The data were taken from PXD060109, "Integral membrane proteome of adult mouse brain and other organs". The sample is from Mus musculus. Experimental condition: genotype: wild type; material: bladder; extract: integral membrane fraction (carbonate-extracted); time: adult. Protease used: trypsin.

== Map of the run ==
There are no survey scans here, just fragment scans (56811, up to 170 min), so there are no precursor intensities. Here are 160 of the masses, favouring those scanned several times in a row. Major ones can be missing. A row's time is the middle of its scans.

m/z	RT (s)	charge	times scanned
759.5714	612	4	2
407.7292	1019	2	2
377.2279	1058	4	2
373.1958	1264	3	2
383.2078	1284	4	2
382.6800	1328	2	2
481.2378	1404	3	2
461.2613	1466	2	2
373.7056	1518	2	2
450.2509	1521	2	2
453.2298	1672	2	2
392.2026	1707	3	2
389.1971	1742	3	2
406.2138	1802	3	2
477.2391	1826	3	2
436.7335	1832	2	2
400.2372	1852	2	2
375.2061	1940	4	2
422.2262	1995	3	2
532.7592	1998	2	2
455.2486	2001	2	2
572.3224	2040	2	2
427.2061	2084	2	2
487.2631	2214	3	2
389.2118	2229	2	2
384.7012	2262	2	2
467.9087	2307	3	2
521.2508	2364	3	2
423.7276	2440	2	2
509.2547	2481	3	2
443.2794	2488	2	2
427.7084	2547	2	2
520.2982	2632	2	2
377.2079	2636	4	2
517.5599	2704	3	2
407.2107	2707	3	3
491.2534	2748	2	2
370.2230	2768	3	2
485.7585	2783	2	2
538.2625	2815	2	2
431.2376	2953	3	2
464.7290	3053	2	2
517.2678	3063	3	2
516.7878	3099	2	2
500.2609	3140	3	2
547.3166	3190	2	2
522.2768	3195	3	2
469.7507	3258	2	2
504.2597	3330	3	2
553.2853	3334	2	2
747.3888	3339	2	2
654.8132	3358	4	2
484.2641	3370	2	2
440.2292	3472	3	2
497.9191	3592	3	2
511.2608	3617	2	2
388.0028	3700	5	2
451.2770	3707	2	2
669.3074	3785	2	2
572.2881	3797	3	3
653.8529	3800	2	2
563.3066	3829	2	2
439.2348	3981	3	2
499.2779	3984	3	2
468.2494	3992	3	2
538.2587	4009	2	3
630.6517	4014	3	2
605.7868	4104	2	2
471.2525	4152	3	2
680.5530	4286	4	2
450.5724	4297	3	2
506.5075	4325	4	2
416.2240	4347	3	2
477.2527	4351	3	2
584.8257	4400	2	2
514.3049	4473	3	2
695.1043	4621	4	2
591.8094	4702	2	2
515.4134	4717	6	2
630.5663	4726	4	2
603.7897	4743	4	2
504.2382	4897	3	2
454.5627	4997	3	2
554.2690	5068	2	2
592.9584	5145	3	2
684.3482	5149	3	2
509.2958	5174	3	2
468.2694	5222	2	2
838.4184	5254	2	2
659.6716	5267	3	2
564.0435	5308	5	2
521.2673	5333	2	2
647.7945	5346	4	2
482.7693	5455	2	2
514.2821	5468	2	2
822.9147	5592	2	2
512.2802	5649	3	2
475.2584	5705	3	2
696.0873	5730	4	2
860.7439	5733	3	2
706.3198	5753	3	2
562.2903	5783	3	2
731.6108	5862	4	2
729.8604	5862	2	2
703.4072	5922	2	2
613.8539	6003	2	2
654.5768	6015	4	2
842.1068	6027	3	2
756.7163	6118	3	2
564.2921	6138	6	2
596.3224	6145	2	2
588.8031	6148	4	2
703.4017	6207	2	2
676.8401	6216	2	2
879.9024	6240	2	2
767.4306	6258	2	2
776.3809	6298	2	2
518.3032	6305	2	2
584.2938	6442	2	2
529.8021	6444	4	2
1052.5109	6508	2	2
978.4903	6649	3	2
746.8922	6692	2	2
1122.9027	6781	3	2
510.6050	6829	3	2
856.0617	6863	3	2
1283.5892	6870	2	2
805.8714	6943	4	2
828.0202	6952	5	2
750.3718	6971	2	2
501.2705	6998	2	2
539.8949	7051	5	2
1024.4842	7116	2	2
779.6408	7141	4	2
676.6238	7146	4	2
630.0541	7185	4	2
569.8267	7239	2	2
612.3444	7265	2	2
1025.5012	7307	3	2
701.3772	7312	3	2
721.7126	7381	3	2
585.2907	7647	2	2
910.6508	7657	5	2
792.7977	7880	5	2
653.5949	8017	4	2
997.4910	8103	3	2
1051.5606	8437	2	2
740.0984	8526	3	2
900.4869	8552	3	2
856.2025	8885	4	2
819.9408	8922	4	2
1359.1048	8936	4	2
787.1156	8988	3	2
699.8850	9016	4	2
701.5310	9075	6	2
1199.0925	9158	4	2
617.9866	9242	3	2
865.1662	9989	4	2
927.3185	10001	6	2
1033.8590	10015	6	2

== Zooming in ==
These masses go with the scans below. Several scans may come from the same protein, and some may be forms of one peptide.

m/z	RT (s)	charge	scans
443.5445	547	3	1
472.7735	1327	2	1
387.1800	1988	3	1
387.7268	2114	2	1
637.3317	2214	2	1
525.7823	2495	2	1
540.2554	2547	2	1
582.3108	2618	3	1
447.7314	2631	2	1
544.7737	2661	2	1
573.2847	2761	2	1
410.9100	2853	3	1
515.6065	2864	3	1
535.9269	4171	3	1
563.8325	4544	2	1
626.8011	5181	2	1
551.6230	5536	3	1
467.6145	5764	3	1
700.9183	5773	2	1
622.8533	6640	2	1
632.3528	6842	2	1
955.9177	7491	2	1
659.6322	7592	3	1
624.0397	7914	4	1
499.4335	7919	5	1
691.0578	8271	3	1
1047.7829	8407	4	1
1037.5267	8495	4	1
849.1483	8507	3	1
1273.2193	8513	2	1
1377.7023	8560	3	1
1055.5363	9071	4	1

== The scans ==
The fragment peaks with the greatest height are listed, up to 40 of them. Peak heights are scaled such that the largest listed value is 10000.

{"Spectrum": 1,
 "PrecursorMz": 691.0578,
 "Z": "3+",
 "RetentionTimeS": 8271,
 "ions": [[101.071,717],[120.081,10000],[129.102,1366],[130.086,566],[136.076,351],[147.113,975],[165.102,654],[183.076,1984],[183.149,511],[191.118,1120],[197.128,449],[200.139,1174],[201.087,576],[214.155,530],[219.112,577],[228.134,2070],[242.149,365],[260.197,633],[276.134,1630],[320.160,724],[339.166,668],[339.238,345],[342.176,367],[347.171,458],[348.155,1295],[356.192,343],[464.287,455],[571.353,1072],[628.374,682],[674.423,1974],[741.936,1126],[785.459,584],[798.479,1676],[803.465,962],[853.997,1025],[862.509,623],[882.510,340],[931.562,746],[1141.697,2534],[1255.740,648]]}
Possible peptides:
* (+42.01)-SAFQINLNPLKEPLGFIK: 0.99
Protein: Synaptophysin-like protein 1 (Sypl1, O09117)
Peaks accounted for: 147.113 y1, 260.197 y2, 464.287 y4, 674.423 y6, 803.465 y7, 931.562 y8, 1141.697 y10, 571.353 y10²⁺, 1255.740 y11, 628.374 y11²⁺, 741.936 y13²⁺, 798.479 y14²⁺, 862.509 y15²⁺, 201.087 b2, 348.155 b3, 129.102 y1-H2O, 130.086 y1-NH3, 785.459 y7-H2O, 853.997 y15-NH3²⁺, 183.076 b2-H2O, 320.160 a3, 191.118 int. AF-CO, 200.139 int. IN-CO, 214.155 int. QI-CO, 219.112 int. AF, 228.134 int. IN, 242.149 int. QI, 276.134 int. FQ, 339.238 int. PLK, 342.176 int. NLN, 347.171 int. AFQ, 356.192 int. QIN, 101.071 Imm-Q, 120.081 Imm-F

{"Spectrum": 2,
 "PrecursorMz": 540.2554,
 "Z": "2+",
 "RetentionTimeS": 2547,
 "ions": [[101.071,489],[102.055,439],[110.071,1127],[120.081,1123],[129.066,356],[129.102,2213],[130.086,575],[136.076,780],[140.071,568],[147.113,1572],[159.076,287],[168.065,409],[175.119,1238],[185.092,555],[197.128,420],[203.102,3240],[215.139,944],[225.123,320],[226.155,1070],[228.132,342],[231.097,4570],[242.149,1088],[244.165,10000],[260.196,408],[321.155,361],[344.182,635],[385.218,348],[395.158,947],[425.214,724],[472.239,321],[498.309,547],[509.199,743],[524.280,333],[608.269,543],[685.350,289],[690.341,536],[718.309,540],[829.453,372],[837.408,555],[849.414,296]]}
Possible peptides:
* TEIQVNC(+47.98)PK: 0.90
Protein: Synaptophysin-like protein 1 (Sypl1, O09117)
Peaks accounted for: 147.113 y1, 244.165 y2, 395.158 y3, 509.199 y4, 608.269 y5, 849.414 y7, 425.214 y7²⁺, 231.097 b2, 344.182 b3, 472.239 b4, 685.350 b6, 129.102 y1-H2O, 130.086 y1-NH3, 226.155 y2-H2O, 203.102 a2, 228.132 int. QV, 242.149 int. IQ, 101.071 Imm-Q, 102.055 Imm-E

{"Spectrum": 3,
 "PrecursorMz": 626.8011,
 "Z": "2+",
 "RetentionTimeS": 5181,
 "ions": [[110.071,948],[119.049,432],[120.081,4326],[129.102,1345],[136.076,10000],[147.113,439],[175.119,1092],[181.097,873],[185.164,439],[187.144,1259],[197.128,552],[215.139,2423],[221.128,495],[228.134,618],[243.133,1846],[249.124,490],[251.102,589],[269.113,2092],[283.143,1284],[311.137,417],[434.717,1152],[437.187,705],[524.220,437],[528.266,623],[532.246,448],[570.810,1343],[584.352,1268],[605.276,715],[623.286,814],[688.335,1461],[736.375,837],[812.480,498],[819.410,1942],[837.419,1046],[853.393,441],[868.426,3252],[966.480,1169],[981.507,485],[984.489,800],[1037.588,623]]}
Possible peptides:
* GNHQSVLTFYS: 0.99
Protein: Solute carrier family 12 member 2 (Slc12a2, P55012)
Peaks accounted for: 269.113 y2, 437.187 b4, 524.220 b5, 623.286 b6, 736.375 b7, 837.419 b8, 984.489 b9, 251.102 y2-H2O, 605.276 b6-H2O, 819.410 b8-H2O, 966.480 b9-H2O, 187.144 int. LT-CO, 197.128 int. LT-H2O, 215.139 int. LT, 221.128 int. TF-CO, 249.124 int. TF, 283.143 int. FY-CO, 311.137 int. FY, 110.071 Imm-H, 120.081 Imm-F, 136.076 Imm-Y

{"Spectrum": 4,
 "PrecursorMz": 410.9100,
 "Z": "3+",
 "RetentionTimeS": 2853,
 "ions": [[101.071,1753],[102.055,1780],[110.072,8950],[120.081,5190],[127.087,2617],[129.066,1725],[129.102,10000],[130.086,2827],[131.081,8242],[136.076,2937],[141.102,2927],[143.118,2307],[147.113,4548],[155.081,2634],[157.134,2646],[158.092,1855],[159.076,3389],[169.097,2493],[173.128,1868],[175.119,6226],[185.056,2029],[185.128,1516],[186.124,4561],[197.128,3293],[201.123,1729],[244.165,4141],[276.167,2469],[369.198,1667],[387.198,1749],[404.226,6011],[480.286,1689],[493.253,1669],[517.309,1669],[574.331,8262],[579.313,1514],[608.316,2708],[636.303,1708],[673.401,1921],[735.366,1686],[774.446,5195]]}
Possible peptides:
* SAIK(+57.02)TVGLQTR: 0.85
Protein: Very-long-chain 3-oxoacyl-CoA reductase (Hsd17b12, O70503)
Peaks accounted for: 175.119 y1, 276.167 y2, 404.226 y3, 517.309 y4, 574.331 y5, 673.401 y6, 774.446 y7, 480.286 y8²⁺, 159.076 b2, 158.092 y1-NH3, 387.198 y3-NH3, 131.081 a2, 244.165 a3, 101.071 Imm-Q

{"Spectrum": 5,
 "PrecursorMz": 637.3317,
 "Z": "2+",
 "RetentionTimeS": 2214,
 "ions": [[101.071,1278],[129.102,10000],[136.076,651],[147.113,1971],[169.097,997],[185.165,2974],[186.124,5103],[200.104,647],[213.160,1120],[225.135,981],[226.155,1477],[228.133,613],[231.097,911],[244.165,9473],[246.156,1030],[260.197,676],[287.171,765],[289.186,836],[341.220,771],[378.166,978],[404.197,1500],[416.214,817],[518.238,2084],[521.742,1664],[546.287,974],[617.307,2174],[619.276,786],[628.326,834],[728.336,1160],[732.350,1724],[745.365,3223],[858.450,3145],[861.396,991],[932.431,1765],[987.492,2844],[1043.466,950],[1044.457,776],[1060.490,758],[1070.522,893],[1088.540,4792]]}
Possible peptides:
* GKTEIQVNC(+57.02)PK: 0.99
Protein: Synaptophysin-like protein 1 (Sypl1, O09117)
Peaks accounted for: 147.113 y1, 244.165 y2, 404.197 y3, 518.238 y4, 617.307 y5, 745.365 y6, 858.450 y7, 987.492 y8, 1088.540 y9, 186.124 b2, 287.171 b3, 416.214 b4, 129.102 y1-H2O, 226.155 y2-H2O, 728.336 y6-NH3, 1070.522 y9-H2O, 169.097 b2-NH3, 628.326 precursor-H2O²⁺, 228.133 int. QV, 231.097 int. TE, 341.220 int. IQV, 101.071 Imm-Q

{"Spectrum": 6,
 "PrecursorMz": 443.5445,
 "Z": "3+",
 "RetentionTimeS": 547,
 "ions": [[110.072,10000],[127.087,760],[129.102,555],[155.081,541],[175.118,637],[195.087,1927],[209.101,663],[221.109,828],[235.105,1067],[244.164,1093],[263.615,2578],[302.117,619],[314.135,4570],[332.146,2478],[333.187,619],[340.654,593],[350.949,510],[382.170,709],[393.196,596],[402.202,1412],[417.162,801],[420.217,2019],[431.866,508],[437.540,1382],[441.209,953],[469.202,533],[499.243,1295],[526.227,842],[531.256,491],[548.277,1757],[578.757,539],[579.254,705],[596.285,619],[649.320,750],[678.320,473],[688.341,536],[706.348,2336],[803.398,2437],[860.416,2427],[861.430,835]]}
Possible peptides:
* HGHHGPGTQSASR: 0.99
Protein: a variant or close relative of Dolichyl-diphosphooligosaccharide--protein glycosyltransferase subunit STT3B (Stt3b, Q3TDQ1)
Peaks accounted for: 175.118 y1, 333.187 y3, 420.217 y4, 548.277 y5, 649.320 y6, 706.348 y7, 803.398 y8, 402.202 y8²⁺, 860.416 y9, 499.243 y10²⁺, 596.285 y12²⁺, 195.087 b2, 332.146 b3, 469.202 b4, 235.105 b4²⁺, 526.227 b5, 263.615 b5²⁺, 340.654 b7²⁺, 531.256 y5-NH3, 688.341 y7-H2O, 393.196 y8-H2O²⁺, 314.135 b3-H2O, 382.170 b8-H2O²⁺, 441.209 a4, 437.540 precursor-H2O³⁺, 127.087 int. GP-CO, 155.081 int. GP, 110.072 Imm-H

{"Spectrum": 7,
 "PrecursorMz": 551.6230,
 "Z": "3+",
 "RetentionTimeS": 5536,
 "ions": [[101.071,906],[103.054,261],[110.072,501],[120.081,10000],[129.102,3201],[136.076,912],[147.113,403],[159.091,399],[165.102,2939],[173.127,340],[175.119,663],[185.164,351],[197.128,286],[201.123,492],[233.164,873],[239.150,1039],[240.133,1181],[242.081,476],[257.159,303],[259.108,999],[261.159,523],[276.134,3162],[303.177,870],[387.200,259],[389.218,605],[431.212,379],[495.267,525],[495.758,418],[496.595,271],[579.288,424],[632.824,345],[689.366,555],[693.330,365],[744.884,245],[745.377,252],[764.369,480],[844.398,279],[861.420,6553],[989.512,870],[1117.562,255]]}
Possible peptides:
* FQLFQKPANFEQR: 0.99
Protein: Utrophin (Utrn, E9Q6R7)
Peaks accounted for: 175.119 y1, 303.177 y2, 579.288 y4, 693.330 y5, 764.369 y6, 861.420 y7, 431.212 y7²⁺, 989.512 y8, 632.824 y10²⁺, 689.366 y11²⁺, 276.134 b2, 389.218 b3, 844.398 y7-NH3, 744.884 y12-NH3²⁺, 259.108 b2-NH3, 233.164 int. LF-CO, 257.159 int. QK, 261.159 int. LF, 101.071 Imm-Q, 120.081 Imm-F

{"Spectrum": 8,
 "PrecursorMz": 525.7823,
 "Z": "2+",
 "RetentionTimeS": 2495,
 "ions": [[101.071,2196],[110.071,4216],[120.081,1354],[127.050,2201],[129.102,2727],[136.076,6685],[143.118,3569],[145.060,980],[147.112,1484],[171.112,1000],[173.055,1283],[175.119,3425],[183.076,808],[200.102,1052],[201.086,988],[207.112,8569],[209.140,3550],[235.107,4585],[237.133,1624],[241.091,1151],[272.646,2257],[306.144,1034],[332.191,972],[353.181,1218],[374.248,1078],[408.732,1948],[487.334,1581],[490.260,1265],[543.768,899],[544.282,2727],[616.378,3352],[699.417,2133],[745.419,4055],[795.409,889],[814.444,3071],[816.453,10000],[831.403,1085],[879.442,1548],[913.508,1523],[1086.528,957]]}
Possible peptides:
* AYAEELAKR: 0.99
Protein: Very-long-chain 3-oxoacyl-CoA reductase (Hsd17b12, O70503)
Peaks accounted for: 175.119 y1, 374.248 y3, 487.334 y4, 616.378 y5, 745.419 y6, 816.453 y7, 408.732 y7²⁺, 490.260 y8²⁺, 235.107 b2, 306.144 b3, 207.112 a2, 183.076 int. AE-H2O, 201.086 int. AE, 136.076 Imm-Y

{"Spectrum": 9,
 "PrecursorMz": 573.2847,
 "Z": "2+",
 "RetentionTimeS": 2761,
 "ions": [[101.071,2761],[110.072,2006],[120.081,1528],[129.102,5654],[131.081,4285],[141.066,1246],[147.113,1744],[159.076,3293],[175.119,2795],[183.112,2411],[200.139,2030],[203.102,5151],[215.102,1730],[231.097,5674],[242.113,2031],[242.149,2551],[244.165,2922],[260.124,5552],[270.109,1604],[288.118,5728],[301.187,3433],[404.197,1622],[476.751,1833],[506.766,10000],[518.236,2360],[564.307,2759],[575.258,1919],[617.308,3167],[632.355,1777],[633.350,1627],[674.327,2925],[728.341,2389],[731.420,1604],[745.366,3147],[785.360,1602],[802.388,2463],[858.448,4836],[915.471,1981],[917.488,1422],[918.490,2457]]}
Relative to scan 5, the neutral mass is about 128.09 Da lighter. The peaks in common include that scan's y1, y2, y3, y4, y5, y6 and y7. Shifted by that mass: that scan's b3 to 159.076 (b1 here), b4 to 288.118 (b2 here).
Possible peptides:
* (+57.02)-TEIQVNC(+57.02)PK: 0.75
* TE(+57.02)IQVNC(+57.02)PK: 0.05
The doubt is over which residue is modified.
Protein: Synaptophysin-like protein 1 (Sypl1, O09117)
Fragments explained for the first candidate: 147.113 y1, 244.165 y2, 404.197 y3, 518.236 y4, 617.308 y5, 745.366 y6, 858.448 y7, 159.076 b1, 288.118 b2, 129.102 y1-H2O, 728.341 y6-NH3, 270.109 b2-H2O, 131.081 a1, 260.124 a2, 101.071 Imm-Q

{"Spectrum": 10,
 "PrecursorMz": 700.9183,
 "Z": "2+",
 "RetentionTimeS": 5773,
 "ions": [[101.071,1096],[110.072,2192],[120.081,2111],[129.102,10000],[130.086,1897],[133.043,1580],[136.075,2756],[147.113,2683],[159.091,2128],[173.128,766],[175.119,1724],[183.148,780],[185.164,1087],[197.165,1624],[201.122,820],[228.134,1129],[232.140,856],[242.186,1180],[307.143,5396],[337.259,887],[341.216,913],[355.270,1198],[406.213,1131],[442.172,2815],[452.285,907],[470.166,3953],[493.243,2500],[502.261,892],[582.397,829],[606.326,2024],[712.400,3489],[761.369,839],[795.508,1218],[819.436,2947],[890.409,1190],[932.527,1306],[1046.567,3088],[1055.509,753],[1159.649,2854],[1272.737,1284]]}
Possible peptides:
* KLININVLSVC(+57.02)K: 0.99
Protein: Very-long-chain 3-oxoacyl-CoA reductase (Hsd17b12, O70503)
Peaks accounted for: 147.113 y1, 307.143 y2, 406.213 y3, 493.243 y4, 606.326 y5, 819.436 y7, 932.527 y8, 1046.567 y9, 1159.649 y10, 1272.737 y11, 242.186 b2, 355.270 b3, 582.397 b5, 795.508 b7, 129.102 y1-H2O, 130.086 y1-NH3, 337.259 b3-H2O, 452.285 b4-NH3, 173.128 int. LS-CO, 201.122 int. LS, 228.134 int. IN, 341.216 int. LIN, 133.043 Imm-C(cam)

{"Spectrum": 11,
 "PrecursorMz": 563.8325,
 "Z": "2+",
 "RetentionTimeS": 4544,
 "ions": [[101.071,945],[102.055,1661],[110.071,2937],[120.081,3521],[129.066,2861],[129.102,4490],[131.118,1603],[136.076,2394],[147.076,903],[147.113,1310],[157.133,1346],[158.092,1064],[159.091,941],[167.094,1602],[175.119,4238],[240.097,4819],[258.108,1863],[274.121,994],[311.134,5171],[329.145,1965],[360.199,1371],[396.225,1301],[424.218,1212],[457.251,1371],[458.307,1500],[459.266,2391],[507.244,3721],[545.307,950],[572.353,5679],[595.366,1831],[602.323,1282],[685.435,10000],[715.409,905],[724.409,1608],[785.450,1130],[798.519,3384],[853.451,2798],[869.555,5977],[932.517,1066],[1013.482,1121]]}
Possible peptides:
* EQAIILVNAR: 0.99
Protein: Utrophin (Utrn, E9Q6R7)
Peaks accounted for: 175.119 y1, 360.199 y3, 459.266 y4, 572.353 y5, 685.435 y6, 798.519 y7, 869.555 y8, 258.108 b2, 329.145 b3, 158.092 y1-NH3, 240.097 b2-H2O, 311.134 b3-H2O, 424.218 b4-H2O, 102.055 a1, 101.071 Imm-Q

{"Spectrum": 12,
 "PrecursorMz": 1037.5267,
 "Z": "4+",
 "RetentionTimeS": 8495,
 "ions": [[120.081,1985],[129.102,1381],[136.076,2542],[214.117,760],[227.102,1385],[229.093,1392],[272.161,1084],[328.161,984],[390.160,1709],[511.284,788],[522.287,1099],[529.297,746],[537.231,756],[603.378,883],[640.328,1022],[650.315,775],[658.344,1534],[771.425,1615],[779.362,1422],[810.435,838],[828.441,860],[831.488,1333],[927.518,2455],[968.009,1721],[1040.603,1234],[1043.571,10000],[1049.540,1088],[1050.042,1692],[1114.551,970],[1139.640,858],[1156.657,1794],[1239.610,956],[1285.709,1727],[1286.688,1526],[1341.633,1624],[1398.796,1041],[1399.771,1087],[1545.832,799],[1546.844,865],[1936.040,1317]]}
Possible peptides:
* TGLSGLEIGVLVNNVGM(+15.99)SYEYPEYFLEIPDLDNTIKK: 0.90
Protein: Very-long-chain 3-oxoacyl-CoA reductase (Hsd17b12, O70503)
Peaks accounted for: 603.378 y5, 831.488 y7, 1043.571 y9, 522.287 y9²⁺, 1156.657 y10, 1285.709 y11, 1398.796 y12, 1545.832 y13, 968.009 y16²⁺, 1049.540 y17²⁺, 272.161 b3, 529.297 b6, 658.344 b7, 771.425 b8, 828.441 b9, 927.518 b10, 1040.603 b11, 129.102 y1-H2O, 1139.640 y10-NH3, 511.284 b6-H2O, 640.328 b7-H2O, 810.435 b9-H2O, 214.117 int. VN, 227.102 int. PE, 229.093 int. NN, 328.161 int. VNN, 537.231 int. PEYF, 650.315 int. PEYFL, 779.362 int. PEYFLE, 120.081 Imm-F, 136.076 Imm-Y, 1050.042 y17²⁺+i, 1546.844 y13+i

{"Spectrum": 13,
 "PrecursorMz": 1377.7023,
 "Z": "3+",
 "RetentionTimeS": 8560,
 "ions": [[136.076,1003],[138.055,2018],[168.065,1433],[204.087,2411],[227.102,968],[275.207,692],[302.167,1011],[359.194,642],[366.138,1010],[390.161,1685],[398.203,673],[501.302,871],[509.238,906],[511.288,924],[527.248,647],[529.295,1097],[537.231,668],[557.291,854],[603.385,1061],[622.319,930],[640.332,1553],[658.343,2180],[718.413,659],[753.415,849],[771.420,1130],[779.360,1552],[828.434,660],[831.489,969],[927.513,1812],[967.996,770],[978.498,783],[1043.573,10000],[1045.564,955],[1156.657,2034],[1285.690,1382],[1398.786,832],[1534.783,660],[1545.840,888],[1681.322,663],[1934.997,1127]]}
Compared with scan 12, this peptide measures about 15.99 Da lighter. Shared peaks include scan 12's y5, y7, y9, y10, y11, y12, y13 and y16²⁺.
Possible peptides:
* TGLSGLEIGVLVNNVGMSYEYPEYFLEIPDLDNTIKK: 0.90
Protein: Very-long-chain 3-oxoacyl-CoA reductase (Hsd17b12, O70503)
Peaks accounted for: 275.207 y2, 603.385 y5, 718.413 y6, 831.489 y7, 1043.573 y9, 1156.657 y10, 1285.690 y11, 1398.786 y12, 1545.840 y13, 1934.997 y16, 967.996 y16²⁺, 359.194 b4, 529.295 b6, 658.343 b7, 771.420 b8, 828.434 b9, 927.513 b10, 398.203 b5-H2O, 511.288 b6-H2O, 640.332 b7-H2O, 753.415 b8-H2O, 501.302 a6, 227.102 int. PE, 537.231 int. PEYF, 779.360 int. PEYFLE, 136.076 Imm-Y

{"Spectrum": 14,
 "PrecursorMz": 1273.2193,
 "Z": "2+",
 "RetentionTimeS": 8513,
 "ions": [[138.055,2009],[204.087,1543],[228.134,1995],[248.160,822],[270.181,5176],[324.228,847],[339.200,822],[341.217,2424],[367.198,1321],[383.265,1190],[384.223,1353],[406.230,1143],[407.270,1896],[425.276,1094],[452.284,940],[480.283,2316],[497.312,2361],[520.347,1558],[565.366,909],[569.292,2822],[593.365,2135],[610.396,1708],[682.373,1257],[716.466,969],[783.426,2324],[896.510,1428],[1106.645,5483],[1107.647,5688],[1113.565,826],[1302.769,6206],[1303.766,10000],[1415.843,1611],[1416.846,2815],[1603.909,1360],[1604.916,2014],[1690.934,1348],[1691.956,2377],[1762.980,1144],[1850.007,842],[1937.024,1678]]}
Possible peptides:
* GVILNISSASGMLPVPLLTIYSATK: 0.99
Protein: Very-long-chain 3-oxoacyl-CoA reductase (Hsd17b12, O70503)
Peaks accounted for: 248.160 y2, 406.230 y4, 569.292 y5, 682.373 y6, 783.426 y7, 896.510 y8, 1106.645 y10, 1302.769 y12, 1415.843 y13, 1603.909 y15, 1690.934 y16, 270.181 b3, 383.265 b4, 497.312 b5, 610.396 b6, 480.283 b5-NH3, 593.365 b6-NH3, 1113.565 b12-NH3, 228.134 int. LN, 324.228 int. PLL, 341.217 int. ILN, 425.276 int. PLLT, 520.347 int. PVPLL, 1107.647 y10+i, 1604.916 y15+i

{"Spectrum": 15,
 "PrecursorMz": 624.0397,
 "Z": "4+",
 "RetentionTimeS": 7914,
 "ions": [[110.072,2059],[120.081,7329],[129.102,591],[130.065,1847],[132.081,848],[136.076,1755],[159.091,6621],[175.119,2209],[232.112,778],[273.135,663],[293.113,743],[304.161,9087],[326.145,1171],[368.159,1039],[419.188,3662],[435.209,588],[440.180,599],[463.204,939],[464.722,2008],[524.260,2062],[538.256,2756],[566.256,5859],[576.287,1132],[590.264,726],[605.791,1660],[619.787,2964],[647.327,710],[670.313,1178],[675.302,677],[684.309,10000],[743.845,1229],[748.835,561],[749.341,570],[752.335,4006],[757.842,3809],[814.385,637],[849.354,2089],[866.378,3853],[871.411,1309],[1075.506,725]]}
Possible peptides:
* STHHLASHGFYEFLNWFDER: 0.99
Protein: Dolichyl-diphosphooligosaccharide--protein glycosyltransferase subunit STT3B (Stt3b, Q3TDQ1)
Peaks accounted for: 175.119 y1, 304.161 y2, 419.188 y3, 566.256 y4, 752.335 y5, 866.378 y6, 326.145 b3, 463.204 b4, 576.287 b5, 647.327 b6, 871.411 b8, 464.722 b9²⁺, 1075.506 b10, 538.256 b10²⁺, 619.787 b11²⁺, 684.309 b12²⁺, 757.842 b13²⁺, 814.385 b14²⁺, 368.159 y5-NH3²⁺, 849.354 y6-NH3, 675.302 b12-H2O²⁺, 748.835 b13-H2O²⁺, 435.209 a4, 293.113 int. YE, 440.180 int. FYE, 110.072 Imm-H, 120.081 Imm-F, 136.076 Imm-Y, 159.091 Imm-W, 749.341 b13-H2O²⁺+i

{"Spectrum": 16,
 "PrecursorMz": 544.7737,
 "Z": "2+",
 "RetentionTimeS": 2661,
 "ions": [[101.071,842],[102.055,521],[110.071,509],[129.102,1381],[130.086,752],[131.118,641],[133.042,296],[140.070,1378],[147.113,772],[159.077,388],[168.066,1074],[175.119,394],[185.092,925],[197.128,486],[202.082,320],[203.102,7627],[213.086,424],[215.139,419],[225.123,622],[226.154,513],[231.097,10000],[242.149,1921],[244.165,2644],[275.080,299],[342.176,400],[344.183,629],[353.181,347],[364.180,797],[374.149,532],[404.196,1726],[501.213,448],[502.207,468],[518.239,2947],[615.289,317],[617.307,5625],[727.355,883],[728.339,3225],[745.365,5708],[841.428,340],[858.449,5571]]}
Against scan 2, the neutral mass is about 9.04 Da heavier. Recurring here: that scan's b2, b3, y1 and y2. Moved by the same mass: scan 2's y3 to 404.196, y4 to 518.239, y5 to 617.307, y7 to 858.449.
Possible peptides:
* TEIQVNC(+57.02)PK: 0.99
Protein: Synaptophysin-like protein 1 (Sypl1, O09117)
Peaks accounted for: 147.113 y1, 244.165 y2, 404.196 y3, 518.239 y4, 617.307 y5, 745.365 y6, 858.449 y7, 231.097 b2, 344.183 b3, 129.102 y1-H2O, 130.086 y1-NH3, 226.154 y2-H2O, 501.213 y4-NH3, 728.339 y6-NH3, 841.428 y7-NH3, 213.086 b2-H2O, 203.102 a2, 242.149 int. IQ, 275.080 int. NC(+57.02), 342.176 int. QVN, 374.149 int. VNC(+57.02), 502.207 int. QVNC(+57.02), 101.071 Imm-Q, 102.055 Imm-E, 133.042 Imm-C(cam)

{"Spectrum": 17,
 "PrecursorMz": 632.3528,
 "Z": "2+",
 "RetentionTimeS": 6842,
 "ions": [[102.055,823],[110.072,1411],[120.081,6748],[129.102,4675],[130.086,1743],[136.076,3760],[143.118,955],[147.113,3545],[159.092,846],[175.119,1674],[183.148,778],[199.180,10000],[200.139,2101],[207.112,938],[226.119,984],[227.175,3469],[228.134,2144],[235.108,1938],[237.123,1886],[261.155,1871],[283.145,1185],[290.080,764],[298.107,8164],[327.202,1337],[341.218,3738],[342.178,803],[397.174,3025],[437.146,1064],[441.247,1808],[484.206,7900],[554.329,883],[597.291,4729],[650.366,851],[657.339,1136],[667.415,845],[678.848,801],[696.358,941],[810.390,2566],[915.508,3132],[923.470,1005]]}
Possible peptides:
* LININVLSVC(+47.98)K: 0.90
Protein: Very-long-chain 3-oxoacyl-CoA reductase (Hsd17b12, O70503)
Peaks accounted for: 147.113 y1, 298.107 y2, 397.174 y3, 484.206 y4, 597.291 y5, 696.358 y6, 227.175 b2, 341.218 b3, 667.415 b6, 129.102 y1-H2O, 130.086 y1-NH3, 199.180 a2, 200.139 int. IN-CO, 228.134 int. IN, 327.202 int. INV, 342.178 int. NIN, 441.247 int. NINV

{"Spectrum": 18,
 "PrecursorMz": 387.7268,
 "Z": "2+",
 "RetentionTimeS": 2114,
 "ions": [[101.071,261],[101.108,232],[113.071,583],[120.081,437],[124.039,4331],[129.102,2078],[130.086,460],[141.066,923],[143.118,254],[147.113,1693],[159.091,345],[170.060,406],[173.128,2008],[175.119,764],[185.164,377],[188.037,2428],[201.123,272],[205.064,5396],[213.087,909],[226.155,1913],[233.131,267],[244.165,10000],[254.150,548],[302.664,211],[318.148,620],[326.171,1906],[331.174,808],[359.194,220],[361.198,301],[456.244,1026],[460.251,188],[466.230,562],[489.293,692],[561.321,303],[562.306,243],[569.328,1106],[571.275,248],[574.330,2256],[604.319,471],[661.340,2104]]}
Possible peptides:
* TVGLQTR: 0.75
Protein: Very-long-chain 3-oxoacyl-CoA reductase (Hsd17b12, O70503), if the peptide is right
Peaks accounted for: 175.119 y1, 574.330 y5, 201.123 b2, 173.128 a2, 101.071 Imm-Q

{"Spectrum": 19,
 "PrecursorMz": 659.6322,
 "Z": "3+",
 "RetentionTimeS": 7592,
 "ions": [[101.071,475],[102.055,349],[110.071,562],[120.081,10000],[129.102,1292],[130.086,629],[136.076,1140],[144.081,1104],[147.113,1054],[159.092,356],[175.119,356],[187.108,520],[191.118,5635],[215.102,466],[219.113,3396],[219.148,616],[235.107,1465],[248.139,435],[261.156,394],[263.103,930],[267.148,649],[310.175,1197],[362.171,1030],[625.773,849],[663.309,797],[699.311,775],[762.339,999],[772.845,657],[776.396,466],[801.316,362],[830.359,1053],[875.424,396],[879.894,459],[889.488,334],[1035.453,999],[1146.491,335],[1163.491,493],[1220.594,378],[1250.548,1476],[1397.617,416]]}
Possible peptides:
* AFVDFFSQC(+57.02)LH(+57.02)EEYK: 0.45
* AFVDFFSQC(+57.02)LHEE(+57.02)YK: 0.15
* AFVDFFSQC(+57.02)LHE(+57.02)EYK: 0.15
The doubt is over which residue is modified.
Protein: Very-long-chain 3-oxoacyl-CoA reductase (Hsd17b12, O70503), if the peptide is right
Fragments explained for the first candidate: 147.113 y1, 310.175 y2, 762.339 y5, 875.424 y6, 1035.453 y7, 1250.548 y9, 625.773 y9²⁺, 1397.617 y10, 699.311 y10²⁺, 772.845 y11²⁺, 830.359 y12²⁺, 879.894 y13²⁺, 219.113 b2, 129.102 y1-H2O, 130.086 y1-NH3, 1146.491 y8-NH3, 191.118 a2, 187.108 int. VD-CO, 215.102 int. VD, 235.107 int. FS, 263.103 int. DF, 362.171 int. FVD, 101.071 Imm-Q, 102.055 Imm-E, 110.071 Imm-H, 120.081 Imm-F, 136.076 Imm-Y

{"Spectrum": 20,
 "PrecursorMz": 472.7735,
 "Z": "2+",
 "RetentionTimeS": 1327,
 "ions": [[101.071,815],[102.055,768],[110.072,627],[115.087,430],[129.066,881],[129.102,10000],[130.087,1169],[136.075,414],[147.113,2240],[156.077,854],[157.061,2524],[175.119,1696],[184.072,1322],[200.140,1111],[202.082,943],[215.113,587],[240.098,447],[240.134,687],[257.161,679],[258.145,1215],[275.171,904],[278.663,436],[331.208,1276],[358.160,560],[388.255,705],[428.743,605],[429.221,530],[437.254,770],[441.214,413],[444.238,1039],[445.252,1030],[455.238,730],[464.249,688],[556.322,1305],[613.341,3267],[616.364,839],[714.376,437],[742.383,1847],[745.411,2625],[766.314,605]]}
Possible peptides:
* AKEEVLQK: 0.99
Protein: Utrophin (Utrn, E9Q6R7)
Peaks accounted for: 147.113 y1, 275.171 y2, 388.255 y3, 616.364 y5, 745.411 y6, 437.254 y7²⁺, 200.140 b2, 129.102 y1-H2O, 130.087 y1-NH3, 257.161 y2-H2O, 258.145 y2-NH3, 428.743 y7-NH3²⁺, 358.160 int. EEV, 101.071 Imm-Q, 102.055 Imm-E

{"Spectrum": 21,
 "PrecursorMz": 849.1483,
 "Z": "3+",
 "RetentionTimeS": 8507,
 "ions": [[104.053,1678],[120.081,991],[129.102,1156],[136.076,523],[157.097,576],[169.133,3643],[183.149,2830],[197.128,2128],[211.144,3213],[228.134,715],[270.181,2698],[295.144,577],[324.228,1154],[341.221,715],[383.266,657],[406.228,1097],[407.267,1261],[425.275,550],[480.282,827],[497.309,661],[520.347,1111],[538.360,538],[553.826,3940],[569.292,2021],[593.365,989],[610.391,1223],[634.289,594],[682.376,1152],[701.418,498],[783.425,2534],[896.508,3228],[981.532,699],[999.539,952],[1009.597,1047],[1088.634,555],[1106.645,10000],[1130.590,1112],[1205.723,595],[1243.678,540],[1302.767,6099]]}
The same neutral mass as scan 14, at another charge and at about the same time. The peaks in common include that scan's b6, y4, y5, y6, y7, y8, y10 and y12.
Possible peptides:
* GVILNISSASGMLPVPLLTIYSATK: 0.99
Protein: Very-long-chain 3-oxoacyl-CoA reductase (Hsd17b12, O70503)
Peaks accounted for: 406.228 y4, 569.292 y5, 682.376 y6, 783.425 y7, 896.508 y8, 1009.597 y9, 1106.645 y10, 553.826 y10²⁺, 1205.723 y11, 1302.767 y12, 157.097 b2, 270.181 b3, 383.266 b4, 497.309 b5, 610.391 b6, 999.539 b11, 1130.590 b12, 1243.678 b13, 1088.634 y10-H2O, 480.282 b5-NH3, 593.365 b6-NH3, 981.532 b11-H2O, 129.102 a2, 169.133 int. PV-CO, 183.149 int. LP-CO, 197.128 int. PV, 211.144 int. LP, 228.134 int. LN, 324.228 int. PLL, 341.221 int. ILN, 407.267 int. LPVP, 425.275 int. PLLT, 520.347 int. PVPLL, 538.360 int. PLLTI, 104.053 Imm-M, 136.076 Imm-Y

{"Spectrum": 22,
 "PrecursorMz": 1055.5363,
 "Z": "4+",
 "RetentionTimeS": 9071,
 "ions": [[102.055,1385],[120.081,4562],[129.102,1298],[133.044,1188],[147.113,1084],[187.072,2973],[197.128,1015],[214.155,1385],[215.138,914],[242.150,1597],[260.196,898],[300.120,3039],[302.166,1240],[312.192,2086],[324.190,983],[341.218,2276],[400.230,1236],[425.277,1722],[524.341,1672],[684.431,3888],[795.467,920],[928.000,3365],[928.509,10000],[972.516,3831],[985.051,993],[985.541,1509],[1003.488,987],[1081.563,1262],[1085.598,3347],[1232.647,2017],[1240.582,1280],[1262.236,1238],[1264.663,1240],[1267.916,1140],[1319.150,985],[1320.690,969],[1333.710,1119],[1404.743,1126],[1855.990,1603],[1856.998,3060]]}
Possible peptides:
* QLVLSTGYLSDNIFTHFVSSFIAGGC(+57.02)ATFLC(+57.02)QPLDVLK: 0.90
Protein: Mitochondrial dicarboxylate carrier (Slc25a10, Q9QZD8)
Peaks accounted for: 147.113 y1, 260.196 y2, 684.431 y6, 972.516 y8, 1085.598 y9, 1333.710 y11, 242.150 b2, 341.218 b3, 1404.743 b13, 129.102 y1-H2O, 795.467 y7-NH3, 324.190 b3-NH3, 214.155 a2, 120.081 Imm-F, 133.044 Imm-C(cam)
Probably co-isolated: TPLLVLDEAELLPPALLDELHDLLQPQR, 3+, precursor 1054.59. Ions: 312.192 b3, 400.230 y3, 425.277 b4, 524.341 b5

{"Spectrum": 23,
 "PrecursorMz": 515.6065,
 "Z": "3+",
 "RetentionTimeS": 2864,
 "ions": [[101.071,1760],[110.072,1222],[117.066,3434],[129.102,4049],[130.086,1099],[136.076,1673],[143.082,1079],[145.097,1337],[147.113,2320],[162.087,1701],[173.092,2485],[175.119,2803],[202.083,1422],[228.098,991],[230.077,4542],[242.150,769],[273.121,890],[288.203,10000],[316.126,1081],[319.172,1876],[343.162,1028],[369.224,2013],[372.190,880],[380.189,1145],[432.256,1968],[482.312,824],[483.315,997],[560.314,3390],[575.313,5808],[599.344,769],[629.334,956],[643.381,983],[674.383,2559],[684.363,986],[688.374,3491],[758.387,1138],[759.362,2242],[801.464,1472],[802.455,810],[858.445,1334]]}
Possible peptides:
* (+57.02)-SQDKLNQVSNNIK: 0.65
Protein: Very-long-chain 3-oxoacyl-CoA reductase (Hsd17b12, O70503), if the peptide is right
Peaks accounted for: 147.113 y1, 575.313 y5, 674.383 y6, 802.455 y7, 273.121 b2, 629.334 b5, 372.190 b6²⁺, 129.102 y1-H2O, 130.086 y1-NH3, 117.066 a1, 316.126 int. SNN, 101.071 Imm-Q

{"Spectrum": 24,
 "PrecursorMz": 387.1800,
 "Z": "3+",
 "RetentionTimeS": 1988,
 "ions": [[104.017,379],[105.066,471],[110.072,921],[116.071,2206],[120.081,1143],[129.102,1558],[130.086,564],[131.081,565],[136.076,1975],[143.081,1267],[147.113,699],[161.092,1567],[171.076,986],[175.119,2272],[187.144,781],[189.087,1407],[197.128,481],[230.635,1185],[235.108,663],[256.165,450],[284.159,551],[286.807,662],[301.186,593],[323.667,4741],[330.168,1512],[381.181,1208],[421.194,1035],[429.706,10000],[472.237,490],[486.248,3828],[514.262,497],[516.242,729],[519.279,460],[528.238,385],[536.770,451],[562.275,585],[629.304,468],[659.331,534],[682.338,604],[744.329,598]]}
Possible peptides:
* SQDFYEKDK: 0.90
Protein: NADH dehydrogenase [ubiquinone] 1 alpha subcomplex assembly factor 2 (Ndufaf2, Q59J78)
Peaks accounted for: 147.113 y1, 519.279 y4, 682.338 y5, 129.102 y1-H2O, 130.086 y1-NH3, 528.238 y8-NH3²⁺, 381.181 precursor-H2O³⁺, 120.081 Imm-F, 136.076 Imm-Y

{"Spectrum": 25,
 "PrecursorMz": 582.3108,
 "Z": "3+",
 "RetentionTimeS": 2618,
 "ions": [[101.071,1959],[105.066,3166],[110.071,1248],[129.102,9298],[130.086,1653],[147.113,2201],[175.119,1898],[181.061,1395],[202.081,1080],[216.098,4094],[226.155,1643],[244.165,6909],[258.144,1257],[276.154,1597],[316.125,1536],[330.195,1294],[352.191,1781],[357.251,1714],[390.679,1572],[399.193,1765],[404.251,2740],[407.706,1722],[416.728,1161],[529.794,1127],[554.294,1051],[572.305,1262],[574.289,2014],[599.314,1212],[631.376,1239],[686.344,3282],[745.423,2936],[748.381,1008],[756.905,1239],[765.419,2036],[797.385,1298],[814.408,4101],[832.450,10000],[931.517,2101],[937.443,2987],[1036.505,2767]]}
Possible peptides:
* SQDKLNQVSNNIKEK: 0.99
Protein: Very-long-chain 3-oxoacyl-CoA reductase (Hsd17b12, O70503)
Peaks accounted for: 147.113 y1, 276.154 y2, 404.251 y3, 631.376 y5, 745.423 y6, 832.450 y7, 416.728 y7²⁺, 931.517 y8, 765.419 y13²⁺, 216.098 b2, 572.305 b5, 686.344 b6, 814.408 b7, 407.706 b7²⁺, 129.102 y1-H2O, 130.086 y1-NH3, 258.144 y2-H2O, 756.905 y13-NH3²⁺, 554.294 b5-H2O, 797.385 b7-NH3, 399.193 b7-NH3²⁺, 202.081 int. SN, 316.125 int. SNN, 101.071 Imm-Q

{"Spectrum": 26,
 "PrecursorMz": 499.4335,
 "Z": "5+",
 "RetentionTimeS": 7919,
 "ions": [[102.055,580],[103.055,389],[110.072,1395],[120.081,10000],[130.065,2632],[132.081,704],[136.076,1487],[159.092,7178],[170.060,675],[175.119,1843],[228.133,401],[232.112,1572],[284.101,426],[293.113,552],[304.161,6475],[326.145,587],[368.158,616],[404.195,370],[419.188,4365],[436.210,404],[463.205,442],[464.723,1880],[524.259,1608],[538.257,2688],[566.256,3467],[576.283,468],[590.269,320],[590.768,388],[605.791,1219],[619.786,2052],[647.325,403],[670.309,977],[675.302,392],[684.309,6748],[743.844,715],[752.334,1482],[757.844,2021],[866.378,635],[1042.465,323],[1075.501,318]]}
Same neutral mass as scan 15, at another charge and at about the same time. The peaks in common include that scan's b12²⁺, b13²⁺, y1, y2, y3, y4, y5 and y6.
Possible peptides:
* STHHLASHGFYEFLNWFDER: 0.99
Protein: Dolichyl-diphosphooligosaccharide--protein glycosyltransferase subunit STT3B (Stt3b, Q3TDQ1)
Peaks accounted for: 175.119 y1, 304.161 y2, 419.188 y3, 566.256 y4, 752.334 y5, 866.378 y6, 326.145 b3, 463.205 b4, 576.283 b5, 647.325 b6, 436.210 b8²⁺, 464.723 b9²⁺, 1075.501 b10, 538.257 b10²⁺, 619.786 b11²⁺, 684.309 b12²⁺, 757.844 b13²⁺, 368.158 y5-NH3²⁺, 675.302 b12-H2O²⁺, 228.133 int. LN, 293.113 int. YE, 102.055 Imm-E, 110.072 Imm-H, 120.081 Imm-F, 136.076 Imm-Y, 159.092 Imm-W

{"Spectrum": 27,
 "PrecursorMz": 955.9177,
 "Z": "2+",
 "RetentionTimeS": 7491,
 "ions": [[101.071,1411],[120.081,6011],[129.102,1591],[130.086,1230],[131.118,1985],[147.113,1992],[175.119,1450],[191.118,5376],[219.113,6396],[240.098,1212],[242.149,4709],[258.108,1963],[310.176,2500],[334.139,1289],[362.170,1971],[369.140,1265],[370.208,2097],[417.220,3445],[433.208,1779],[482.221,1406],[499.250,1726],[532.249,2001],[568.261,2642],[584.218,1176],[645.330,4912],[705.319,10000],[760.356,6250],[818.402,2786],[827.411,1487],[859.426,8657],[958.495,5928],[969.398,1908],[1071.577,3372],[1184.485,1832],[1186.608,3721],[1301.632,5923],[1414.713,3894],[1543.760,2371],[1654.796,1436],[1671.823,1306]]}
Possible peptides:
* AFVDFFSQC(+47.98)LHEEYK: 0.90
Protein: Very-long-chain 3-oxoacyl-CoA reductase (Hsd17b12, O70503)
Peaks accounted for: 147.113 y1, 310.176 y2, 568.261 y4, 705.319 y5, 818.402 y6, 969.398 y7, 1184.485 y9, 219.113 b2, 433.208 b4, 129.102 y1-H2O, 130.086 y1-NH3, 191.118 a2, 362.170 int. FVD, 101.071 Imm-Q, 120.081 Imm-F

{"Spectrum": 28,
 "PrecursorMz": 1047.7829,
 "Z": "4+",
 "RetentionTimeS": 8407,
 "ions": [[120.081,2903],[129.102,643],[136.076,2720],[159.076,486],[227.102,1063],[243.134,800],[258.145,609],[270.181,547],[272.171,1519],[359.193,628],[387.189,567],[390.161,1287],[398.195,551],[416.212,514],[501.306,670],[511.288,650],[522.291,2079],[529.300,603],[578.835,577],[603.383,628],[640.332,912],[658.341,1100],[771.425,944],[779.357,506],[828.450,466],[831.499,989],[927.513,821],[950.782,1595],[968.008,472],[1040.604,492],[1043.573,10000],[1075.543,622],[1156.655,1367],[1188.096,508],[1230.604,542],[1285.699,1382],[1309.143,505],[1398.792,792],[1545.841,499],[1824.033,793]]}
Possible peptides: no confident match

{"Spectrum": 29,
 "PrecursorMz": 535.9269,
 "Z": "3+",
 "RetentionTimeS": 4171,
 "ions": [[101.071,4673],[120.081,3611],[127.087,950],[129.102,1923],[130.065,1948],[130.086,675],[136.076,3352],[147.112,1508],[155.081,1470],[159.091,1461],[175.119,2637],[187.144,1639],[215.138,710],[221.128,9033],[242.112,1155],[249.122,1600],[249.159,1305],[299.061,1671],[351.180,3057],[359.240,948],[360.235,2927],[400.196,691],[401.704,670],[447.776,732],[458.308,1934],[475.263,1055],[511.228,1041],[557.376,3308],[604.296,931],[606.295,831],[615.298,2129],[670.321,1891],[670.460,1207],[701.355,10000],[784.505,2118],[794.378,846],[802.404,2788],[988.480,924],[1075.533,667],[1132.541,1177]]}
Possible peptides:
* TFQPGSWTPEDGKR: 0.99
Protein: NADH dehydrogenase [ubiquinone] 1 alpha subcomplex assembly factor 2 (Ndufaf2, Q59J78)
Peaks accounted for: 175.119 y1, 360.235 y3, 475.263 y4, 604.296 y5, 701.355 y6, 351.180 y6²⁺, 802.404 y7, 401.704 y7²⁺, 988.480 y8, 1132.541 y10, 615.298 y11²⁺, 249.122 b2, 606.295 y11-H2O²⁺, 670.321 y12-H2O²⁺, 221.128 a2, 127.087 int. PG-CO, 155.081 int. PG, 242.112 int. PGS, 101.071 Imm-Q, 120.081 Imm-F, 159.091 Imm-W

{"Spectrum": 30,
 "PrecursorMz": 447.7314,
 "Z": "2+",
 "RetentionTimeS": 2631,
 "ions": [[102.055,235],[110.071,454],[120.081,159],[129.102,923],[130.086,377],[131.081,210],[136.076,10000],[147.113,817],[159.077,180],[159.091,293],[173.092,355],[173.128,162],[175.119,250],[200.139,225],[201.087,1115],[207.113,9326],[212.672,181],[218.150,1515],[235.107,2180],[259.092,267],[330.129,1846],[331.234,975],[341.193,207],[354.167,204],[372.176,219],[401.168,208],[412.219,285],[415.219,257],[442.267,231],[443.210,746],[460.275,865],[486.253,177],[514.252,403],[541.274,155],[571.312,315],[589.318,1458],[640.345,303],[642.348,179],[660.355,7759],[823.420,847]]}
Relative to scan 8, the neutral mass is about 156.10 Da lighter. Shared peaks include that scan's b2. Shifted by that mass: that scan's y3 to 218.150 (y2 here), y4 to 331.234 (y3 here), y5 to 460.275 (y4 here), y6 to 589.318 (y5 here), y7 to 660.355 (y6 here).
Possible peptides:
* AYAEELAK: 0.99
Protein: Very-long-chain 3-oxoacyl-CoA reductase (Hsd17b12, O70503)
Peaks accounted for: 147.113 y1, 218.150 y2, 331.234 y3, 460.275 y4, 589.318 y5, 660.355 y6, 823.420 y7, 235.107 b2, 129.102 y1-H2O, 130.086 y1-NH3, 200.139 y2-H2O, 442.267 y4-H2O, 571.312 y5-H2O, 642.348 y6-H2O, 207.113 a2, 173.092 int. AE-CO, 201.087 int. AE, 259.092 int. EE, 330.129 int. AEE, 354.167 int. EEL-H2O, 372.176 int. EEL, 443.210 int. AEEL, 102.055 Imm-E, 136.076 Imm-Y

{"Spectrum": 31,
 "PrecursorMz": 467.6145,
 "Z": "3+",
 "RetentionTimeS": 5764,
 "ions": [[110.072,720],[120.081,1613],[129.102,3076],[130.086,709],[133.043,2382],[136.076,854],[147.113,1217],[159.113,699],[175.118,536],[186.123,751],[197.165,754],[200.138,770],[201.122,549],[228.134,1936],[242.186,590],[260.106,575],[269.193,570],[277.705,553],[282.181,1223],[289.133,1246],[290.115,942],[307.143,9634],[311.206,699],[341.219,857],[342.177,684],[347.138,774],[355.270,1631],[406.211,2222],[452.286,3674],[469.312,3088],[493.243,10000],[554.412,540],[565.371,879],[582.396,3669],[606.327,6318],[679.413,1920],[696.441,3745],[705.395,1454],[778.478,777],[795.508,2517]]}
The same neutral mass as scan 10, at another charge and at about the same time. Recurring here: that scan's b3, b5, b7, y1, y2, y3, y4 and y5.
Possible peptides:
* KLININVLSVC(+57.02)K: 0.99
Protein: Very-long-chain 3-oxoacyl-CoA reductase (Hsd17b12, O70503)
Peaks accounted for: 147.113 y1, 307.143 y2, 406.211 y3, 493.243 y4, 606.327 y5, 705.395 y6, 242.186 b2, 355.270 b3, 469.312 b4, 582.396 b5, 696.441 b6, 795.508 b7, 129.102 y1-H2O, 130.086 y1-NH3, 289.133 y2-H2O, 290.115 y2-NH3, 452.286 b4-NH3, 565.371 b5-NH3, 679.413 b6-NH3, 778.478 b7-NH3, 200.138 int. IN-CO, 201.122 int. LS, 228.134 int. IN, 260.106 int. VC(+57.02), 341.219 int. LIN, 342.177 int. NIN, 347.138 int. SVC(+57.02), 133.043 Imm-C(cam)

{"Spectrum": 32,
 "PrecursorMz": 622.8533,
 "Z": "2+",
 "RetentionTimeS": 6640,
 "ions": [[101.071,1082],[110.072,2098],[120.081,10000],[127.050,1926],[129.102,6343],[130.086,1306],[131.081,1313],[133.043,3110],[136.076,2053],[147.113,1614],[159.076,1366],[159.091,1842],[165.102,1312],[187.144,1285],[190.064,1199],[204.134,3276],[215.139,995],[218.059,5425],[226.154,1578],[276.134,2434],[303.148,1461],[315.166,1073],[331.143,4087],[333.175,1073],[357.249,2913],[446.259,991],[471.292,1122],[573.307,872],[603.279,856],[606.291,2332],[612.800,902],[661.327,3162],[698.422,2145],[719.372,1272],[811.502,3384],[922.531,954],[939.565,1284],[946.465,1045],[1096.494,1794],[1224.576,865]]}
Possible peptides:
* SAFQINLNPLK: 0.99
Protein: Synaptophysin-like protein 1 (Sypl1, O09117)
Peaks accounted for: 147.113 y1, 357.249 y3, 471.292 y4, 698.422 y6, 811.502 y7, 939.565 y8, 159.076 b2, 661.327 b6, 129.102 y1-H2O, 130.086 y1-NH3, 922.531 y8-NH3, 131.081 a2, 101.071 Imm-Q, 120.081 Imm-F
Probably co-isolated: C(+57.02)GILTPKDDFLC(+57.02)LEGK, 3+, precursor 622.64. Ions: 204.134 y2, 218.059 b2, 331.143 b3, 333.175 y3, 446.259 y4, 606.291 y5, 719.372 y6, 1096.494 y9

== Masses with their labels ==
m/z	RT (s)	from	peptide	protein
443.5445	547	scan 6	HGHHGPGTQSASR	a variant or close relative of Stt3b
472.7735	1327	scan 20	AKEEVLQK	Utrn
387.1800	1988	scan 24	SQDFYEKDK	Ndufaf2
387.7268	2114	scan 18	TVGLQTR (uncertain)	Hsd17b12, if the peptide is right
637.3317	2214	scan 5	GKTEIQVNC(+57.02)PK	Sypl1
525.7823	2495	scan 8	AYAEELAKR	Hsd17b12
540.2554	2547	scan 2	TEIQVNC(+47.98)PK	Sypl1
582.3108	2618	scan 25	SQDKLNQVSNNIKEK	Hsd17b12
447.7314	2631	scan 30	AYAEELAK	Hsd17b12
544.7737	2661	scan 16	TEIQVNC(+57.02)PK	Sypl1
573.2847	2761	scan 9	(+57.02)-TEIQVNC(+57.02)PK (site uncertain)	Sypl1
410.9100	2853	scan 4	SAIK(+57.02)TVGLQTR	Hsd17b12
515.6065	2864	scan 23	(+57.02)-SQDKLNQVSNNIK (uncertain)	Hsd17b12, if the peptide is right
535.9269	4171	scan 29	TFQPGSWTPEDGKR	Ndufaf2
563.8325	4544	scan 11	EQAIILVNAR	Utrn
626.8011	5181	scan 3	GNHQSVLTFYS	Slc12a2
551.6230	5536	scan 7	FQLFQKPANFEQR	Utrn
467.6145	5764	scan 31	KLININVLSVC(+57.02)K	Hsd17b12
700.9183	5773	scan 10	KLININVLSVC(+57.02)K	Hsd17b12
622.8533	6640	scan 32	SAFQINLNPLK	Sypl1
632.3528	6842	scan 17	LININVLSVC(+47.98)K	Hsd17b12
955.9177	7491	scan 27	AFVDFFSQC(+47.98)LHEEYK	Hsd17b12
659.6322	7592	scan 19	AFVDFFSQC(+57.02)LH(+57.02)EEYK (only a guess)	Hsd17b12, if the peptide is right
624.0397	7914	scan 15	STHHLASHGFYEFLNWFDER	Stt3b
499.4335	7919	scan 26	STHHLASHGFYEFLNWFDER	Stt3b
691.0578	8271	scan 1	(+42.01)-SAFQINLNPLKEPLGFIK	Sypl1
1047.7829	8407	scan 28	unknown	-
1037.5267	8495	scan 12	TGLSGLEIGVLVNNVGM(+15.99)SYEYPEYFLEIPDLDNTIKK	Hsd17b12
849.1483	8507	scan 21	GVILNISSASGMLPVPLLTIYSATK	Hsd17b12
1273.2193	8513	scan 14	GVILNISSASGMLPVPLLTIYSATK	Hsd17b12
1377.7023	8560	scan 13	TGLSGLEIGVLVNNVGMSYEYPEYFLEIPDLDNTIKK	Hsd17b12
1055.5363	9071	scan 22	QLVLSTGYLSDNIFTHFVSSFIAGGC(+57.02)ATFLC(+57.02)QPLDVLK	Slc25a10

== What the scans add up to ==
- Scans 1, 2, 5, 9, 16 and 32: 4 peptides of Synaptophysin-like protein 1 (Sypl1, O09117). These scans cover residues 20-37 and 56-66 of its 261 residues.
- Scans 4, 8, 10, 12, 13, 14, 17, 21, 25, 27, 30 and 31: 9 peptides of Very-long-chain 3-oxoacyl-CoA reductase (Hsd17b12, O70503). These scans cover residues 65-73, 83-97, 120-167, 182-221 and 258-268 of its 312 residues. Scans 18, 19 and 23 may belong here too.
- Scans 6, 15 and 26: 2 peptides of Dolichyl-diphosphooligosaccharide--protein glycosyltransferase subunit STT3B (Stt3b, Q3TDQ1) or of its close relatives.
- Scans 7, 11 and 20: 3 peptides of Utrophin (Utrn, E9Q6R7). These scans cover residues 1171-1178, 1431-1443 and 1709-1718 of its 3430 residues.
- Scans 24 and 29: 2 peptides of NADH dehydrogenase [ubiquinone] 1 alpha subcomplex assembly factor 2 (Ndufaf2, Q59J78). These scans cover residues 102-110 and 152-165 of its 168 residues.